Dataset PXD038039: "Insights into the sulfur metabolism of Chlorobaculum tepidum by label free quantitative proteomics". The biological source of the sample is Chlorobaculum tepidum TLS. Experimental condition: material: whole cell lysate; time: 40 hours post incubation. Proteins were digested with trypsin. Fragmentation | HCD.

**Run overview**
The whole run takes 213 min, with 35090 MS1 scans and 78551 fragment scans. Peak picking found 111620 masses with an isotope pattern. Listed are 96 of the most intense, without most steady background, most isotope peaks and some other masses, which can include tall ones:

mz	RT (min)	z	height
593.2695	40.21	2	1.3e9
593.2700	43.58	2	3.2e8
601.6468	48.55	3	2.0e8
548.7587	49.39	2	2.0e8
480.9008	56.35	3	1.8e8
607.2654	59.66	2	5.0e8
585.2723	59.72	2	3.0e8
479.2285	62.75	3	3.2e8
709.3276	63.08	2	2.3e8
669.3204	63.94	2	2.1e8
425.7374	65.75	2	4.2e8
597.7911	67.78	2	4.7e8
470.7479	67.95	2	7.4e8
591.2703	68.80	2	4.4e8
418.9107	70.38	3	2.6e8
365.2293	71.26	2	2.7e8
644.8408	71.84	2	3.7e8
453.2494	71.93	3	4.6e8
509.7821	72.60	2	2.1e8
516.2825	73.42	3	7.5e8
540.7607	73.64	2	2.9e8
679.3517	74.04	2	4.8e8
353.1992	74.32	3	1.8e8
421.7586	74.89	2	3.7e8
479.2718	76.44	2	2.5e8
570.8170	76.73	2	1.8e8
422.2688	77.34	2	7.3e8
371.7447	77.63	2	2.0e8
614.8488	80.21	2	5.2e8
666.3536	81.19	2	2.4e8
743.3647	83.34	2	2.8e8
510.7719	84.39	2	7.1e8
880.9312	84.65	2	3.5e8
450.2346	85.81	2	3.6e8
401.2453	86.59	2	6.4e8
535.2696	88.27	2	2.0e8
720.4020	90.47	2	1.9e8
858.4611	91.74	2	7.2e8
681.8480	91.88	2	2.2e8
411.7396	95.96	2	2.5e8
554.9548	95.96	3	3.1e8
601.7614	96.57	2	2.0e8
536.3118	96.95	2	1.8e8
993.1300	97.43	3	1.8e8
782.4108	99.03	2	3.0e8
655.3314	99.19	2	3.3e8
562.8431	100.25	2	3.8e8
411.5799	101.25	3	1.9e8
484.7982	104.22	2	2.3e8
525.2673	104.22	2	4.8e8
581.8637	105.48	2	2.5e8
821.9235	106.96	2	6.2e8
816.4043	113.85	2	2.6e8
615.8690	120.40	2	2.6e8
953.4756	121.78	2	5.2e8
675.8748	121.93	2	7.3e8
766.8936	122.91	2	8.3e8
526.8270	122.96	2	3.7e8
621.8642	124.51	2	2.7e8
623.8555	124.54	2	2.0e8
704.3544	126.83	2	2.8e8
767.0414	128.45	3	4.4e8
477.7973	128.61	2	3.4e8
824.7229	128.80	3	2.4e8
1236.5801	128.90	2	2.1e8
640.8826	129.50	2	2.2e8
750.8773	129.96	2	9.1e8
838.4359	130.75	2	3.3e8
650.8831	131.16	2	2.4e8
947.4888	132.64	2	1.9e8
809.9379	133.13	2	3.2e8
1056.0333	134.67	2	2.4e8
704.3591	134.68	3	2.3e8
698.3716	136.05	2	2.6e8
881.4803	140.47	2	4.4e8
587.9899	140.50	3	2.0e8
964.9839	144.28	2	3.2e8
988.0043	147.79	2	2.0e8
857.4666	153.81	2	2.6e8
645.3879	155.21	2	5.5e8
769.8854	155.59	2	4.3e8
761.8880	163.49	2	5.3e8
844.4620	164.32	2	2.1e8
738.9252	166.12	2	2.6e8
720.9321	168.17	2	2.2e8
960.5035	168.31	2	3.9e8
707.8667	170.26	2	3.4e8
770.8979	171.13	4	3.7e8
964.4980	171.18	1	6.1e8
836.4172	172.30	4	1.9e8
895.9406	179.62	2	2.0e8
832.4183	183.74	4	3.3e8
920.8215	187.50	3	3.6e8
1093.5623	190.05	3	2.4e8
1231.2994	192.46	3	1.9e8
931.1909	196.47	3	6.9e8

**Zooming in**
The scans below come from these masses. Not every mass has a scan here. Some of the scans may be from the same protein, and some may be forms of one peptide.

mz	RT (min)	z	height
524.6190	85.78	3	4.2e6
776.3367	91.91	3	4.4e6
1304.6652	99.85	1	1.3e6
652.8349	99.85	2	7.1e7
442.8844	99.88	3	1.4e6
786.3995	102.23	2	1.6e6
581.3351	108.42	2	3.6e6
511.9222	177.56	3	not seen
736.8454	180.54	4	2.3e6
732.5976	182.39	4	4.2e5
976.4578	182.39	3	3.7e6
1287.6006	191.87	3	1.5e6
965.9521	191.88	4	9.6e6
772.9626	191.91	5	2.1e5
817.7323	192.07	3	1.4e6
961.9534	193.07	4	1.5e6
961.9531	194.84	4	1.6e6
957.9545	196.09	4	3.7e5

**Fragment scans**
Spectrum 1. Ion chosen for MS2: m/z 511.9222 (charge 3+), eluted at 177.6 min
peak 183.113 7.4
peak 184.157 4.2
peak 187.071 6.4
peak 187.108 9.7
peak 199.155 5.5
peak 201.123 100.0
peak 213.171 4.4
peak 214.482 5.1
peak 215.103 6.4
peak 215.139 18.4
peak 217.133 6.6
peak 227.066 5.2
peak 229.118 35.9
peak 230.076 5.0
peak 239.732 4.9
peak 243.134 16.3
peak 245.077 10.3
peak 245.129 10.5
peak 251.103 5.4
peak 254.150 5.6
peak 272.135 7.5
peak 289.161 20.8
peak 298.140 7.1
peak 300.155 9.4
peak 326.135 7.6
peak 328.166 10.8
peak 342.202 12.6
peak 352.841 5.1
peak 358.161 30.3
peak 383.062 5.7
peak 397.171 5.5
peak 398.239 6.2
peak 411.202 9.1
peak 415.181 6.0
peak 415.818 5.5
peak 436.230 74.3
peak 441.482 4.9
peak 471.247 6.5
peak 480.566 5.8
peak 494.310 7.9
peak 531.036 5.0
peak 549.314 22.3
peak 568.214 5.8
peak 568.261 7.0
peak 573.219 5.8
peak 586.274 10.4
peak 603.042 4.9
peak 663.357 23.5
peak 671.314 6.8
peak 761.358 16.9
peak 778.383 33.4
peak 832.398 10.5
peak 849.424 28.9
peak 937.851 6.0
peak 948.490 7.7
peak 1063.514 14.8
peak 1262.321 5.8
Sequences that fit: {"DILEDVADNLFNR": "high, 99%"}
Annotation:
int. AD: 187.071
int. DV-CO: 187.108
a(2): 201.123
int. DV: 215.103
int. LE-CO: 215.139
int. ED-H2O: 227.066
b(2): 229.118
int. DN: 230.076
int. LE: 243.134
int. ED: 245.077
y(2)-NH3: 272.135
y(2): 289.161
b(3): 342.202
int. LED: 358.161
int. EDVA: 415.181
y(3): 436.230
b(4): 471.247
y(4): 549.314
b(5)-H2O: 568.261
b(5): 586.274
y(5): 663.357
y(6)-NH3: 761.358
y(6): 778.383
y(7)-NH3: 832.398
y(7): 849.424
y(8): 948.490
y(9): 1063.514

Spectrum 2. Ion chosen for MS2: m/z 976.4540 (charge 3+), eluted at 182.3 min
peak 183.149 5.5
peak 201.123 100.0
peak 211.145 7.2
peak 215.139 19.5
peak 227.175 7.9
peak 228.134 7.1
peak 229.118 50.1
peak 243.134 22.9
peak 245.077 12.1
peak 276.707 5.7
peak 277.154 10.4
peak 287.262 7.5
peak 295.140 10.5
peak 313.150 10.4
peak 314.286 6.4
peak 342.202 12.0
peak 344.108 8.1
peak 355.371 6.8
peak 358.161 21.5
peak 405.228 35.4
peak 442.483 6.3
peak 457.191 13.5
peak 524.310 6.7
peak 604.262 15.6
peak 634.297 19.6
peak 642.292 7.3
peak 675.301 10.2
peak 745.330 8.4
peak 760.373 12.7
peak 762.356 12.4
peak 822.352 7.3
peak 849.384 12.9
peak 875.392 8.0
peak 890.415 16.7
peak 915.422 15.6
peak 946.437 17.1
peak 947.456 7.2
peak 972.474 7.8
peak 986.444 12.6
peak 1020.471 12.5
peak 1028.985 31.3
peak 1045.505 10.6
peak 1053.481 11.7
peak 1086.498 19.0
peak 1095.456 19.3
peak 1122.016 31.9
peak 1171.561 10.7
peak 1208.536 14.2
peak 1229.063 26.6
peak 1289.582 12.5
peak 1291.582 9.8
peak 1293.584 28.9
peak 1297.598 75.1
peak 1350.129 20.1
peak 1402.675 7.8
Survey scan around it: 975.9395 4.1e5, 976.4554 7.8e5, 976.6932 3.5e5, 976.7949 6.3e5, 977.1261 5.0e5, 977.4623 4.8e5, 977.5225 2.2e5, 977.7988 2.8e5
Sequences that fit: {"DILEDVADNLFNRDPFYQQGGDMVR": "fairly high, 90%"}
Annotation:
a(2): 201.123
int. LE-CO: 215.139
int. IL: 227.175
int. NL: 228.134
b(2): 229.118
int. LE: 243.134
int. ED: 245.077
b(3): 342.202
int. LED: 358.161
y(3): 405.228
y(6): 634.297
y(7)-NH3: 745.330
y(7): 762.356
y(8): 890.415
y(15)++: 915.422
y(17)-NH3++: 1020.471
y(17)++: 1028.985
y(9): 1053.481
y(18)++: 1086.498
y(19)++: 1122.016
y(20)++: 1171.561
y(21)++: 1229.063
y(22)++: 1293.584
y(11): 1297.598
y(23)++: 1350.129

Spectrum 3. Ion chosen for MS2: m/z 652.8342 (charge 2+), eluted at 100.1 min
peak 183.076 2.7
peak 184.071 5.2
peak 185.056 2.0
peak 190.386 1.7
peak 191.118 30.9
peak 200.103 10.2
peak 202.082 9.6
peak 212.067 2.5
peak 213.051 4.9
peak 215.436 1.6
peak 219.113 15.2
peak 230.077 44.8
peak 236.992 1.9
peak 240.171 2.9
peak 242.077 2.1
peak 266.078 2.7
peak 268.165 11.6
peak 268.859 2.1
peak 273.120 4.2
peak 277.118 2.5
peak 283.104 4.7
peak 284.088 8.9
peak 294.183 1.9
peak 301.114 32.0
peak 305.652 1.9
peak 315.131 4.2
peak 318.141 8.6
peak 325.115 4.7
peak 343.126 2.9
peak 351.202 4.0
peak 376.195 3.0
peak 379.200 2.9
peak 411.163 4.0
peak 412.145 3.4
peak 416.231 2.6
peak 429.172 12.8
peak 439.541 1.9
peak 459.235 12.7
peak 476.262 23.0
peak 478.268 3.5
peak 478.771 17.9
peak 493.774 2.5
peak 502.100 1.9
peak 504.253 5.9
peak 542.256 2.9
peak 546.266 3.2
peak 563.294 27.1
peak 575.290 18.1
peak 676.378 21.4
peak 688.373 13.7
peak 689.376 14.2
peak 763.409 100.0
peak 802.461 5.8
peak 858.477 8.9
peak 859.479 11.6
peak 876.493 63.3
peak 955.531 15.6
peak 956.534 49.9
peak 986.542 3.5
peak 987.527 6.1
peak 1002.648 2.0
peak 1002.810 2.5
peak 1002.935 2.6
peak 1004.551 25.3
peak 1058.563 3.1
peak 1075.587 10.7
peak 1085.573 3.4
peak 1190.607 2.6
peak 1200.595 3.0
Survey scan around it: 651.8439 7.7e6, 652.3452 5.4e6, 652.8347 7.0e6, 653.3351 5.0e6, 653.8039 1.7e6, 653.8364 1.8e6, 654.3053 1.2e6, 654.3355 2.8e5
Sequences that fit: {"NDAQISLSPGFR": "high, 99%"}
Annotation:
int. AQ: 200.103
a(2): 202.082
b(2)-H2O: 212.067
b(2)-NH3: 213.051
b(2): 230.077
a(3): 273.120
b(3)-H2O: 283.104
b(3)-NH3: 284.088
b(3): 301.114
int. DAQ: 315.131
b(4)-H2O: 411.163
b(4)-NH3: 412.145
b(4): 429.172
y(4)-NH3: 459.235
y(4): 476.262
y(9)-H2O++: 493.774
b(5): 542.256
y(5)-NH3: 546.266
y(5): 563.294
y(6): 676.378
y(7): 763.409
y(8)-H2O: 858.477
y(8): 876.493
y(9)-H2O: 986.542
y(9)-NH3: 987.527
y(9): 1004.551
y(10)-NH3: 1058.563
y(10): 1075.587
y(11): 1190.607
Another precursor seems to contribute: AFEPGLLAQSNR (2+), giving b(2) 219.113, y(3) 376.195, y(4) 504.253, y(5) 575.290, y(6) 688.373, y(9) 955.531

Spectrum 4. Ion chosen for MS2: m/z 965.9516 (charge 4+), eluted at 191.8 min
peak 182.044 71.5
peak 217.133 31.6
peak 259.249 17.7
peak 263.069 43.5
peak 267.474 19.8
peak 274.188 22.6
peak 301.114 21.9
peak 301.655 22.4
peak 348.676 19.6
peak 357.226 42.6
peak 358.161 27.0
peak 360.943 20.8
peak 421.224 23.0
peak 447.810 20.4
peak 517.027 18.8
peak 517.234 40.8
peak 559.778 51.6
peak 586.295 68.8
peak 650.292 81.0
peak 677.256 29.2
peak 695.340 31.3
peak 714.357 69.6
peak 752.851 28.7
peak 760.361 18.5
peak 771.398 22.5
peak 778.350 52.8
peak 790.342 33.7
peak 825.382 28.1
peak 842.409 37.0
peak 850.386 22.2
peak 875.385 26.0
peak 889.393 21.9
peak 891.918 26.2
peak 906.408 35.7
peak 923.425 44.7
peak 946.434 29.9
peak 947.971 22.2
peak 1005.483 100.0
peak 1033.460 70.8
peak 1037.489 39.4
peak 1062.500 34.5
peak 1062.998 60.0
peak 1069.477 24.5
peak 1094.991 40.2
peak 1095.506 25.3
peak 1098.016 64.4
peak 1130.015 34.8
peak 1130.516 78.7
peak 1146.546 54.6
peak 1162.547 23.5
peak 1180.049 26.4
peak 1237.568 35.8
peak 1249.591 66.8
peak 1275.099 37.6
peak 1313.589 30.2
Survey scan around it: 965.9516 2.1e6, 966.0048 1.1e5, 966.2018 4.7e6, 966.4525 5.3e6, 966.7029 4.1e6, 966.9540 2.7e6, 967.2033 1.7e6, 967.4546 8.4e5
Sequences that fit: {"DM[+15.9949]TGQQIKDILEDVADNLFNRDPFYQQGGDM[+15.9949]VR": "fairly high, 90%"}
Annotation:
b(2): 263.069
y(2): 274.188
int. ADN: 301.114
y(3)-CH4SO: 357.226
int. LED: 358.161
y(3): 421.224
b(9)++: 517.234
y(6)-CH4SO: 586.295
y(6): 650.292
b(6): 677.256
y(7)-CH4SO: 714.357
y(7): 778.350
b(7): 790.342
y(8)-CH4SO: 842.409
y(8)-NH3: 889.393
y(8): 906.408
y(15)++: 923.425
b(9): 1033.460
y(9): 1069.477
y(19)-CH4SO++: 1098.016
y(19)++: 1130.015
b(20)-NH3++: 1130.516
b(10): 1146.546
y(11)-CH4SO: 1249.591
y(11): 1313.589

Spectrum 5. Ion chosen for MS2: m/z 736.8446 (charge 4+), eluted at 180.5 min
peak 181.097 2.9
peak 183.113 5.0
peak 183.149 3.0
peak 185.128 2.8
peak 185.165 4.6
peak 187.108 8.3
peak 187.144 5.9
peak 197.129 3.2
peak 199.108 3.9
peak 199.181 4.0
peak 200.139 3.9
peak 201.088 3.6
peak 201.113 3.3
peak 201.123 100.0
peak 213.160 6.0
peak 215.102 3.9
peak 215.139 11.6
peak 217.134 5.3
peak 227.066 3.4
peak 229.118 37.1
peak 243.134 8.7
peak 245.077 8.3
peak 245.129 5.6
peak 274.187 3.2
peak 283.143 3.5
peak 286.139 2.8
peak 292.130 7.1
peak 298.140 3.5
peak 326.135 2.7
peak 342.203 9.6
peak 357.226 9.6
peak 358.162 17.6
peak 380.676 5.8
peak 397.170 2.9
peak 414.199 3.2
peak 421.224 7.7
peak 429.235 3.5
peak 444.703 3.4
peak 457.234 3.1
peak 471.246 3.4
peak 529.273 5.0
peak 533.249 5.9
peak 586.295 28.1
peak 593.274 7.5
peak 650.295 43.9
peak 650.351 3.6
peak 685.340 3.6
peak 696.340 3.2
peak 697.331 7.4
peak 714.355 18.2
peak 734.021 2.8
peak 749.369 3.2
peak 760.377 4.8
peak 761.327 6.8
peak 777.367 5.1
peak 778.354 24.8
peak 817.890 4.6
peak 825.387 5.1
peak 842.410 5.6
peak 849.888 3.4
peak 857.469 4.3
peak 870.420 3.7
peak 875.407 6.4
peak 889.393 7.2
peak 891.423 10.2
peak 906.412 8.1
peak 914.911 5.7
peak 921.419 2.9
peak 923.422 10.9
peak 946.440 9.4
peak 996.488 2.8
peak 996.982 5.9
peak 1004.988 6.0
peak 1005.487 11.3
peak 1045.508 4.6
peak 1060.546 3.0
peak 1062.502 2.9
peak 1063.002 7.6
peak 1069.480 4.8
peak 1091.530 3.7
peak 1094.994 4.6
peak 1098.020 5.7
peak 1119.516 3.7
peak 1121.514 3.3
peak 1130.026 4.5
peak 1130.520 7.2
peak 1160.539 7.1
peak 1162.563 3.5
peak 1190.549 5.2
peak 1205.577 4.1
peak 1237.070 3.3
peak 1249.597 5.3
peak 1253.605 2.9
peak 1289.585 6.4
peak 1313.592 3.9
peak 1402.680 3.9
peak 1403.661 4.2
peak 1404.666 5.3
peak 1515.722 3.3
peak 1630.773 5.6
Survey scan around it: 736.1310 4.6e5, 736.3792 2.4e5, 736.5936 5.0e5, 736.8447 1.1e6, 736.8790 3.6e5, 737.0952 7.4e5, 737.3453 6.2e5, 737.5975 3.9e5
Sequences that fit: {"DILEDVADNLFNRDPFYQQGGDM[+15.9949]VR isolated at M+1": "fairly high, 95%"}
Annotation:
int. DV-CO: 187.108
a(2): 201.123
int. DV: 215.102
int. LE-CO: 215.139
int. PF-CO: 217.134
int. ED-H2O: 227.066
b(2): 229.118
int. LE: 243.134
int. ED: 245.077
int. PF: 245.129
y(2): 274.187
int. DVA: 286.139
int. YQ: 292.130
b(3): 342.203
y(3)-CH4SO: 357.226
int. LED: 358.162
y(7)-H2O++: 380.676
int. ADNL: 414.199
y(3): 421.224
y(8)-H2O++: 444.703
int. LEDV: 457.234
b(4): 471.246
y(5)-CH4SO: 529.273
int. FNRD: 533.249
y(6)-CH4SO: 586.295
y(5): 593.274
y(6): 650.295
b(6): 685.340
y(7)-CH4SO: 714.355
b(13)-H2O++: 749.369
y(7)-NH3: 761.327
y(7): 778.354
y(14)-CH4SO++: 817.890
y(8)-CH4SO: 842.410
y(14)++: 849.888
y(8)-NH3: 889.393
y(15)-CH4SO++: 891.423
y(8): 906.412
y(15)-NH3++: 914.911
y(15)++: 923.422
y(9): 1069.480
y(19)-CH4SO++: 1098.020
y(19)-NH3++: 1121.514
y(19)++: 1130.026
y(19)++ iso1: 1130.520
y(21)++: 1237.070
y(11)-CH4SO: 1249.597
y(11): 1313.592
b(14): 1630.773

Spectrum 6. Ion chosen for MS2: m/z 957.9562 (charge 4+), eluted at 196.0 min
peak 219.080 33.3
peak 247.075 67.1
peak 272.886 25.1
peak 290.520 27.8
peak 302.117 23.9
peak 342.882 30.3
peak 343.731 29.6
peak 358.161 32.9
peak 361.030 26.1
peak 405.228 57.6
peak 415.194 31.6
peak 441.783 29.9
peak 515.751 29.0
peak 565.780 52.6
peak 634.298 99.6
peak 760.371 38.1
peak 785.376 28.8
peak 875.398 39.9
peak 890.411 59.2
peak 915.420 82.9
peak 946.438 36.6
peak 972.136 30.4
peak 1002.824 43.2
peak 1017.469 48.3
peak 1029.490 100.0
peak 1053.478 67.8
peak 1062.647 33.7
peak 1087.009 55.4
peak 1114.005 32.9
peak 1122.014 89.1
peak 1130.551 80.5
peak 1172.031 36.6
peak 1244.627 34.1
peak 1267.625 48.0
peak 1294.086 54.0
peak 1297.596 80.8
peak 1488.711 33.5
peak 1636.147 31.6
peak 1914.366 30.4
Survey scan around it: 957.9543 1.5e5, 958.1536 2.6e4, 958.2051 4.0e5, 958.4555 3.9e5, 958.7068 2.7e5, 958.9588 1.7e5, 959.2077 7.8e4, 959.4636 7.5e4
Against scan 2, the neutral mass is about 901.46 Da heavier. The peaks in common include scan 2's y(3), y(6), y(8), y(9), y(11), y(15)++ and y(19)++. Moved by the same mass: scan 2's b(2) to 1130.551 (b(10) here).
Sequences that fit: {"DMTGQQIKDILEDVADNLFNRDPFYQQGGDMVR": "fairly high, 90%"}
Annotation:
a(2): 219.080
b(2): 247.075
int. LED: 358.161
y(3): 405.228
int. TGQQ: 415.194
b(10)++: 565.780
y(6): 634.298
b(14)-NH3++: 785.376
y(8): 890.411
y(15)++: 915.420
b(9): 1017.469
y(9): 1053.478
y(19)++: 1122.014
b(10): 1130.551
y(11): 1297.596

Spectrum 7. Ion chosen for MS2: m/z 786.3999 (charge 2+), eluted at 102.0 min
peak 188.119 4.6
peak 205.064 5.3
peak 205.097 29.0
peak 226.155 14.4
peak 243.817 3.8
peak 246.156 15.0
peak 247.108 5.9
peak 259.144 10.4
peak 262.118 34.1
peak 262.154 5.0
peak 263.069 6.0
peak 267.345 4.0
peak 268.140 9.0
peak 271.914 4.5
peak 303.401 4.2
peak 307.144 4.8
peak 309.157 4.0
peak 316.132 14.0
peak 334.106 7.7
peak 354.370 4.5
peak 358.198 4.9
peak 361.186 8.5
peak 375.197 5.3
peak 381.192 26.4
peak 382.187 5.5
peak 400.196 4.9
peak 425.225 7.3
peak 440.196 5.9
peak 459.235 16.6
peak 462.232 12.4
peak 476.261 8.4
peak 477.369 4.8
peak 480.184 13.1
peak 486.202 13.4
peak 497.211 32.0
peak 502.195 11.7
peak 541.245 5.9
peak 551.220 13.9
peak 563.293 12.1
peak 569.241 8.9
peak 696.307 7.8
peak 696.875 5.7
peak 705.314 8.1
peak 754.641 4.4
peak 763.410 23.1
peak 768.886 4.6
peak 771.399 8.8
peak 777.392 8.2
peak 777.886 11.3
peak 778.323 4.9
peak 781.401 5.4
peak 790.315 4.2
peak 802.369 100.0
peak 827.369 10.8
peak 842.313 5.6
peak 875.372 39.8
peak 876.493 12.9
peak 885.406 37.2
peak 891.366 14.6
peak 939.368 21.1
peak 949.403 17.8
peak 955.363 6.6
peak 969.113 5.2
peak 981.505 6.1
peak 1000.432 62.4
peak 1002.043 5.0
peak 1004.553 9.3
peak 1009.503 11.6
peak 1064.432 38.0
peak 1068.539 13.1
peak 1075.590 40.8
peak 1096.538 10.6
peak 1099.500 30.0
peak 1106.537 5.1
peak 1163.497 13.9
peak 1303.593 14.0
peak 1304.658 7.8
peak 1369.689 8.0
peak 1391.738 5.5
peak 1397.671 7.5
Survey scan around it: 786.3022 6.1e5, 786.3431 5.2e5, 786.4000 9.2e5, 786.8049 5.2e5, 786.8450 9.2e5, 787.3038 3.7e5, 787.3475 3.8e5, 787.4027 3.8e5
Compared with scan 3, the neutral mass is about 267.13 Da heavier. Shared peaks include that scan's y(4), y(5), y(7), y(8), y(9) and y(10). Moved by the same mass: that scan's b(2) to 497.211 (b(4) here), b(4) to 696.307 (b(6) here).
Sequences that fit: {"[-17.0265]-QRNDAQISLSPGFR": "high, 99%"}
Annotation:
b(2): 268.140
b(3): 382.187
y(4)-NH3: 459.235
y(4): 476.261
b(4)-NH3: 480.184
b(4): 497.211
b(5)-NH3: 551.220
y(5): 563.293
b(6): 696.307
y(7): 763.410
p-H2O++: 777.392
p-NH3++: 777.886
y(8): 876.493
a(9): 981.505
y(9): 1004.553
b(9): 1009.503
a(10): 1068.539
y(10): 1075.590
b(10): 1096.538
y(12): 1304.658
a(13): 1369.689
b(13): 1397.671
Another precursor seems to contribute: GFGFVDM[+15.9949]PNESEAR (2+), giving b(2) 205.097, y(2) 246.156, b(3) 262.118, y(3) 375.197, y(4) 462.232, y(6) 705.314, y(7) 802.369, y(8) 949.403, y(9) 1064.432, y(10) 1163.497

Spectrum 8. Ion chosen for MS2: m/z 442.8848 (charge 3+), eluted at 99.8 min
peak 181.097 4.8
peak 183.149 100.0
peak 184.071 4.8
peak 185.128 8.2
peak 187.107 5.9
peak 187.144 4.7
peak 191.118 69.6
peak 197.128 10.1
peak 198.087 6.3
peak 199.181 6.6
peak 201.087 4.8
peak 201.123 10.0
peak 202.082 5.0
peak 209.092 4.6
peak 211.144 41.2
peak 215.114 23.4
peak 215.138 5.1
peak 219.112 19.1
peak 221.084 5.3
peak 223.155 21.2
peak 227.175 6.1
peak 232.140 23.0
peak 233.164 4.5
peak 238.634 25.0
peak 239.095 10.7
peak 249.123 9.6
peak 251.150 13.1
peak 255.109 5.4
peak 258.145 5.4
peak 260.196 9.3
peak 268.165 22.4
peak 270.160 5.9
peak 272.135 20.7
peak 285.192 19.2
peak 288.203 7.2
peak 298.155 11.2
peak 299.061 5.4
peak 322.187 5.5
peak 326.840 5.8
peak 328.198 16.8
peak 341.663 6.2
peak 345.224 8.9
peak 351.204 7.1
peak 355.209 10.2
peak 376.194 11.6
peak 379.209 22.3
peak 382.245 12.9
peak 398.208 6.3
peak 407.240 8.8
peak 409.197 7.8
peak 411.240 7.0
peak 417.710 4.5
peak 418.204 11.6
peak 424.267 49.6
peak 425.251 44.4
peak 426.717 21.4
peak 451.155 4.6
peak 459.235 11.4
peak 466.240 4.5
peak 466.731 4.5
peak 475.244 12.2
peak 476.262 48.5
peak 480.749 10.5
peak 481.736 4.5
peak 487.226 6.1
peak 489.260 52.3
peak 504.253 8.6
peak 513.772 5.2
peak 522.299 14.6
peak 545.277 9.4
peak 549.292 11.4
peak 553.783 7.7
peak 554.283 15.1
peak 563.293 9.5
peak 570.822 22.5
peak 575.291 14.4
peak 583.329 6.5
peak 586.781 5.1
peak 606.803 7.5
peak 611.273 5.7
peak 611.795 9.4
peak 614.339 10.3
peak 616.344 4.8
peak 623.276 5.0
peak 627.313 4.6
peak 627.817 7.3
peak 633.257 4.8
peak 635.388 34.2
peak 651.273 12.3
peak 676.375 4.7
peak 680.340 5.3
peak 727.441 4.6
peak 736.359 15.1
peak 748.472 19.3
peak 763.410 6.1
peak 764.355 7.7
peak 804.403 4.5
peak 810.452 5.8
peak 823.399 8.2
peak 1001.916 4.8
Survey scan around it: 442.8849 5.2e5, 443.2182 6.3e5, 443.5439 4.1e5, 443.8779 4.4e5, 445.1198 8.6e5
Sequences that fit: no peptide assigned

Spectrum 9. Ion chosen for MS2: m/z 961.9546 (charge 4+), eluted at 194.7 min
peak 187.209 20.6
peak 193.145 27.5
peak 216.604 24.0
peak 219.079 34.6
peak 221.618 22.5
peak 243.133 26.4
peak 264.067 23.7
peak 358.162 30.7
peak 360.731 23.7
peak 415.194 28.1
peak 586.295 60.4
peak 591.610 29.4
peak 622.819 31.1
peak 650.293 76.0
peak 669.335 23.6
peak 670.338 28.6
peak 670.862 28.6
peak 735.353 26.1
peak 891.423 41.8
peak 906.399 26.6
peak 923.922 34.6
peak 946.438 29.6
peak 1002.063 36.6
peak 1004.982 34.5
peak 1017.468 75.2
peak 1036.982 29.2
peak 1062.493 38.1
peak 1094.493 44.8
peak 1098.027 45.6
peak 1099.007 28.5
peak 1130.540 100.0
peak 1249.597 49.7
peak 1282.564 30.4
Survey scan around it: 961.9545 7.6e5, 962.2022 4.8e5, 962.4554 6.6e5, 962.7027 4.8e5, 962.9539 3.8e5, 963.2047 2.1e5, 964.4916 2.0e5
Compared with scan 4, the neutral mass is about 15.99 Da lighter. Shared peaks include that scan's y(6) and y(8). Moved by the same mass: that scan's b(9) to 1017.468, b(10) to 1130.540.
Sequences that fit: {"DMTGQQIKDILEDVADNLFNRDPFYQQGGDM[+15.9949]VR": "low, 60%"}
Annotation:
a(2): 219.079
int. LED: 358.162
int. TGQQ: 415.194
y(6)-CH4SO: 586.295
y(6): 650.293
b(13)-H2O++: 735.353
y(8): 906.399
y(17)-CH4SO++: 1004.982
b(9): 1017.468
y(17)++: 1036.982
y(18)-CH4SO++: 1062.493
y(18)++: 1094.493
b(10): 1130.540
y(11)-CH4SO: 1249.597

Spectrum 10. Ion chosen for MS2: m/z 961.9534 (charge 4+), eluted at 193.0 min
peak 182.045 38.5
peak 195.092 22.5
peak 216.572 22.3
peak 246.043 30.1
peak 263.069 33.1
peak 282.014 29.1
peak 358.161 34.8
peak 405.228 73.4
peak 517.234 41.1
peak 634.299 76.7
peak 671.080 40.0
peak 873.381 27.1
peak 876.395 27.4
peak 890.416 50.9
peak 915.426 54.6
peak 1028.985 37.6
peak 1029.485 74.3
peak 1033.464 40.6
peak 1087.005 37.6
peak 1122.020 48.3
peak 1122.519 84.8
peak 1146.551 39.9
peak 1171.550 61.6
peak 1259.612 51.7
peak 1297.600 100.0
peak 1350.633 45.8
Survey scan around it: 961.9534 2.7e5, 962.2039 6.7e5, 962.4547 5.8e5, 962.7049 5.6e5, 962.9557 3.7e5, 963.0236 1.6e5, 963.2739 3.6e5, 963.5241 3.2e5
Against scan 4, this peptide measures about 15.99 Da lighter. Recurring here: scan 4's b(2), b(9), b(9)++ and b(10). Moved by the same mass, divided by the ion's charge: that scan's y(3) to 405.228, y(6) to 634.299, y(8) to 890.416, y(11) to 1297.600, y(15)++ to 915.426.
Sequences that fit: {"DM[+15.9949]TGQQIKDILEDVADNLFNRDPFYQQGGDMVR": "fairly high, 90%"}
Annotation:
b(2): 263.069
int. LED: 358.161
y(3): 405.228
b(9)++: 517.234
y(6): 634.299
y(8)-NH3: 873.381
y(8): 890.416
y(15)++: 915.426
y(17)++: 1028.985
y(17)++ iso1: 1029.485
b(9): 1033.464
y(19)++: 1122.020
y(19)++ iso1: 1122.519
b(10): 1146.551
y(20)++: 1171.550
y(11): 1297.600

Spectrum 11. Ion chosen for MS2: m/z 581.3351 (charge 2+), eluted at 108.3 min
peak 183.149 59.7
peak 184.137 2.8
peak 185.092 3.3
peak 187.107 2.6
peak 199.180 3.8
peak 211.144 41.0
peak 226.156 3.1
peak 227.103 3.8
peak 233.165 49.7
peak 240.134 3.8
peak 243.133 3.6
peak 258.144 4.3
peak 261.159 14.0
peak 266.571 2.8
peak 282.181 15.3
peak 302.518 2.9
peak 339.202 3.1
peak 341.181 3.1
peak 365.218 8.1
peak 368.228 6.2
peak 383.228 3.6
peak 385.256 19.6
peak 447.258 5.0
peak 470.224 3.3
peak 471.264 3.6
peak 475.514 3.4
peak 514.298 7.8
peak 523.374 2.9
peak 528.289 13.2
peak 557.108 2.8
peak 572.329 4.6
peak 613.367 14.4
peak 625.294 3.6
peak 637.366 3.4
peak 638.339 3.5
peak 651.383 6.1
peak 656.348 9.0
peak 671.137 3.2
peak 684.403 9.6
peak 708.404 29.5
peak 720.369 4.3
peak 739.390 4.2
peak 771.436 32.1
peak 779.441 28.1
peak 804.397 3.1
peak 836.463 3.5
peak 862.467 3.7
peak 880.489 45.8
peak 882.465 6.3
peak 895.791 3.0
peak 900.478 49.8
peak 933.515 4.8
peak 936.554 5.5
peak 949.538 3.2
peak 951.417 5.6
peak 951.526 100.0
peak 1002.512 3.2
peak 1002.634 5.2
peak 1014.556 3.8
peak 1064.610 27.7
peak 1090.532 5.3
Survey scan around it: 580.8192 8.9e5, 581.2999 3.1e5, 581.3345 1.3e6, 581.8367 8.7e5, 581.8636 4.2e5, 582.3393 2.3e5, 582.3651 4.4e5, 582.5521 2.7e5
Sequences that fit: {"PLATAGSLLYR": "high, 99%"}
Annotation:
a(2): 183.149
b(2): 211.144
int. GSL-H2O: 240.134
int. GSL: 258.144
b(3): 282.181
b(4)-H2O: 365.218
b(4): 383.228
p-H2O++: 572.329
y(5): 651.383
y(6): 708.404
y(7): 779.441
y(8): 880.489
y(9)-H2O: 933.515
y(9): 951.526
y(10): 1064.610

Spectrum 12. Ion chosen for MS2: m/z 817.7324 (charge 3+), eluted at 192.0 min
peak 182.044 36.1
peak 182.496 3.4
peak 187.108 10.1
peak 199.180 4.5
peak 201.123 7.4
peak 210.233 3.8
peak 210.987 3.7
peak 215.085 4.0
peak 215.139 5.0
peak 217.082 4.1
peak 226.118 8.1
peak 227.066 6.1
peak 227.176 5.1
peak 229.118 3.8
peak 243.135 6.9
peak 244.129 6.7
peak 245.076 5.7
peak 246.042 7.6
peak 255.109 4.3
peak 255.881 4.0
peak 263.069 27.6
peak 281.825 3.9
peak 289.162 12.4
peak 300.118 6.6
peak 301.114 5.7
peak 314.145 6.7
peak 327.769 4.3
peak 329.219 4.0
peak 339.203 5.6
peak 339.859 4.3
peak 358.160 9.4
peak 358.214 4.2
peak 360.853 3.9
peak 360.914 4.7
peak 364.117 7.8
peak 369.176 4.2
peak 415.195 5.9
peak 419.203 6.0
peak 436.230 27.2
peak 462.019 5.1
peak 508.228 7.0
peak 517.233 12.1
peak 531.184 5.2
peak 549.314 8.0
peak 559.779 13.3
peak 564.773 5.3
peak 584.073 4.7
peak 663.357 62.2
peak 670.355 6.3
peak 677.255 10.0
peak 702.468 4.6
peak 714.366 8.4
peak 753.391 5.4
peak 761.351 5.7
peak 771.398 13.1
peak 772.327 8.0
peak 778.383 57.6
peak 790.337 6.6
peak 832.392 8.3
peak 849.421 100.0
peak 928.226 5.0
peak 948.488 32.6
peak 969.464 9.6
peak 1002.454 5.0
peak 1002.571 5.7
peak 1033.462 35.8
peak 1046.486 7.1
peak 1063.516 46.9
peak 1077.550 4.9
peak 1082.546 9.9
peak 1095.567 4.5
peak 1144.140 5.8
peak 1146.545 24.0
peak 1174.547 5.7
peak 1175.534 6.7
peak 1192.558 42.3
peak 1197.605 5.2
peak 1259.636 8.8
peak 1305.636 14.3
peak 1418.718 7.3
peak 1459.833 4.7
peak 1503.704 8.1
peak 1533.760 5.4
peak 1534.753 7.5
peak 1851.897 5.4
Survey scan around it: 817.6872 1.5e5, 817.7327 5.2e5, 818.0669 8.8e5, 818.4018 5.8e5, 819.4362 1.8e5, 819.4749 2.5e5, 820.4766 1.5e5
Relative to scan 10, this peptide measures about 1393.61 Da lighter. The peaks in common include that scan's b(2), b(9), b(9)++ and b(10).
Sequences that fit: {"DM[+15.9949]TGQQIKDILEDVADNLFNR": "high, 99%"}
Annotation:
int. IL-CO: 199.180
int. DI-CO: 201.123
int. LE-CO: 215.139
int. ED-CO: 217.082
int. ED-H2O: 227.066
int. IL: 227.176
int. DI: 229.118
int. LE: 243.135
int. KD: 244.129
int. ED: 245.076
b(2): 263.069
y(2): 289.162
b(3)-CH4SO: 300.118
int. ADN: 301.114
int. GQQ: 314.145
int. LED: 358.160
b(3): 364.117
int. TGQQ: 415.195
y(3)-NH3: 419.203
y(3): 436.230
b(9)-H2O++: 508.228
b(9)++: 517.233
b(5)-H2O: 531.184
y(4): 549.314
b(10)-H2O++: 564.773
y(5): 663.357
b(6): 677.255
y(6)-NH3: 761.351
b(7)-H2O: 772.327
y(6): 778.383
b(7): 790.337
y(7)-NH3: 832.392
y(7): 849.421
y(8): 948.488
b(9)-CH4SO: 969.464
b(9): 1033.462
y(9)-NH3: 1046.486
y(9): 1063.516
b(10)-CH4SO: 1082.546
b(10): 1146.545
y(10)-H2O: 1174.547
y(10)-NH3: 1175.534
y(10): 1192.558
b(11): 1259.636
y(11): 1305.636
y(12): 1418.718
b(13): 1503.704
y(13): 1533.760
y(13) iso1: 1534.753

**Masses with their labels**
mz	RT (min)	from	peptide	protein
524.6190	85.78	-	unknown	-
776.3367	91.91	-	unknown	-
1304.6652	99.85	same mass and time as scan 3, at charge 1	NDAQISLSPGFR	soxB
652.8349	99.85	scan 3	NDAQISLSPGFR	soxB
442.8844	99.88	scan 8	unknown	-
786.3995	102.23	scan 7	[-17.0265]-QRNDAQISLSPGFR	soxB
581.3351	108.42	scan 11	PLATAGSLLYR	soxB
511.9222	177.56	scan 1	DILEDVADNLFNR	soxB
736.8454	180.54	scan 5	DILEDVADNLFNRDPFYQQGGDM[+15.9949]VR isolated at M+1	soxB
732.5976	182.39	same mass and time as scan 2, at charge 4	DILEDVADNLFNRDPFYQQGGDMVR	soxB
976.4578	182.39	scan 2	DILEDVADNLFNRDPFYQQGGDMVR	soxB
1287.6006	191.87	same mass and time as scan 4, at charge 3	DM[+15.9949]TGQQIKDILEDVADNLFNRDPFYQQGGDM[+15.9949]VR	soxB
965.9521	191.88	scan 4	DM[+15.9949]TGQQIKDILEDVADNLFNRDPFYQQGGDM[+15.9949]VR	soxB
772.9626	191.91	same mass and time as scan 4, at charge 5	DM[+15.9949]TGQQIKDILEDVADNLFNRDPFYQQGGDM[+15.9949]VR	soxB
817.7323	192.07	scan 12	DM[+15.9949]TGQQIKDILEDVADNLFNR	soxB
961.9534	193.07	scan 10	DM[+15.9949]TGQQIKDILEDVADNLFNRDPFYQQGGDMVR	soxB
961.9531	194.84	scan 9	DMTGQQIKDILEDVADNLFNRDPFYQQGGDM[+15.9949]VR (uncertain)	soxB, if the peptide is right
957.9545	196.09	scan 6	DMTGQQIKDILEDVADNLFNRDPFYQQGGDMVR	soxB

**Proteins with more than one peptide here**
- Scans 1, 2, 3, 4, 5, 6, 7, 10, 11 and 12: 7 peptides of Sulfur oxidation protein SoxB (soxB, Q8KDM5). These scans cover residues 424-434, 452-465 and 496-528 of its 616 residues. Scan 9 may belong here too.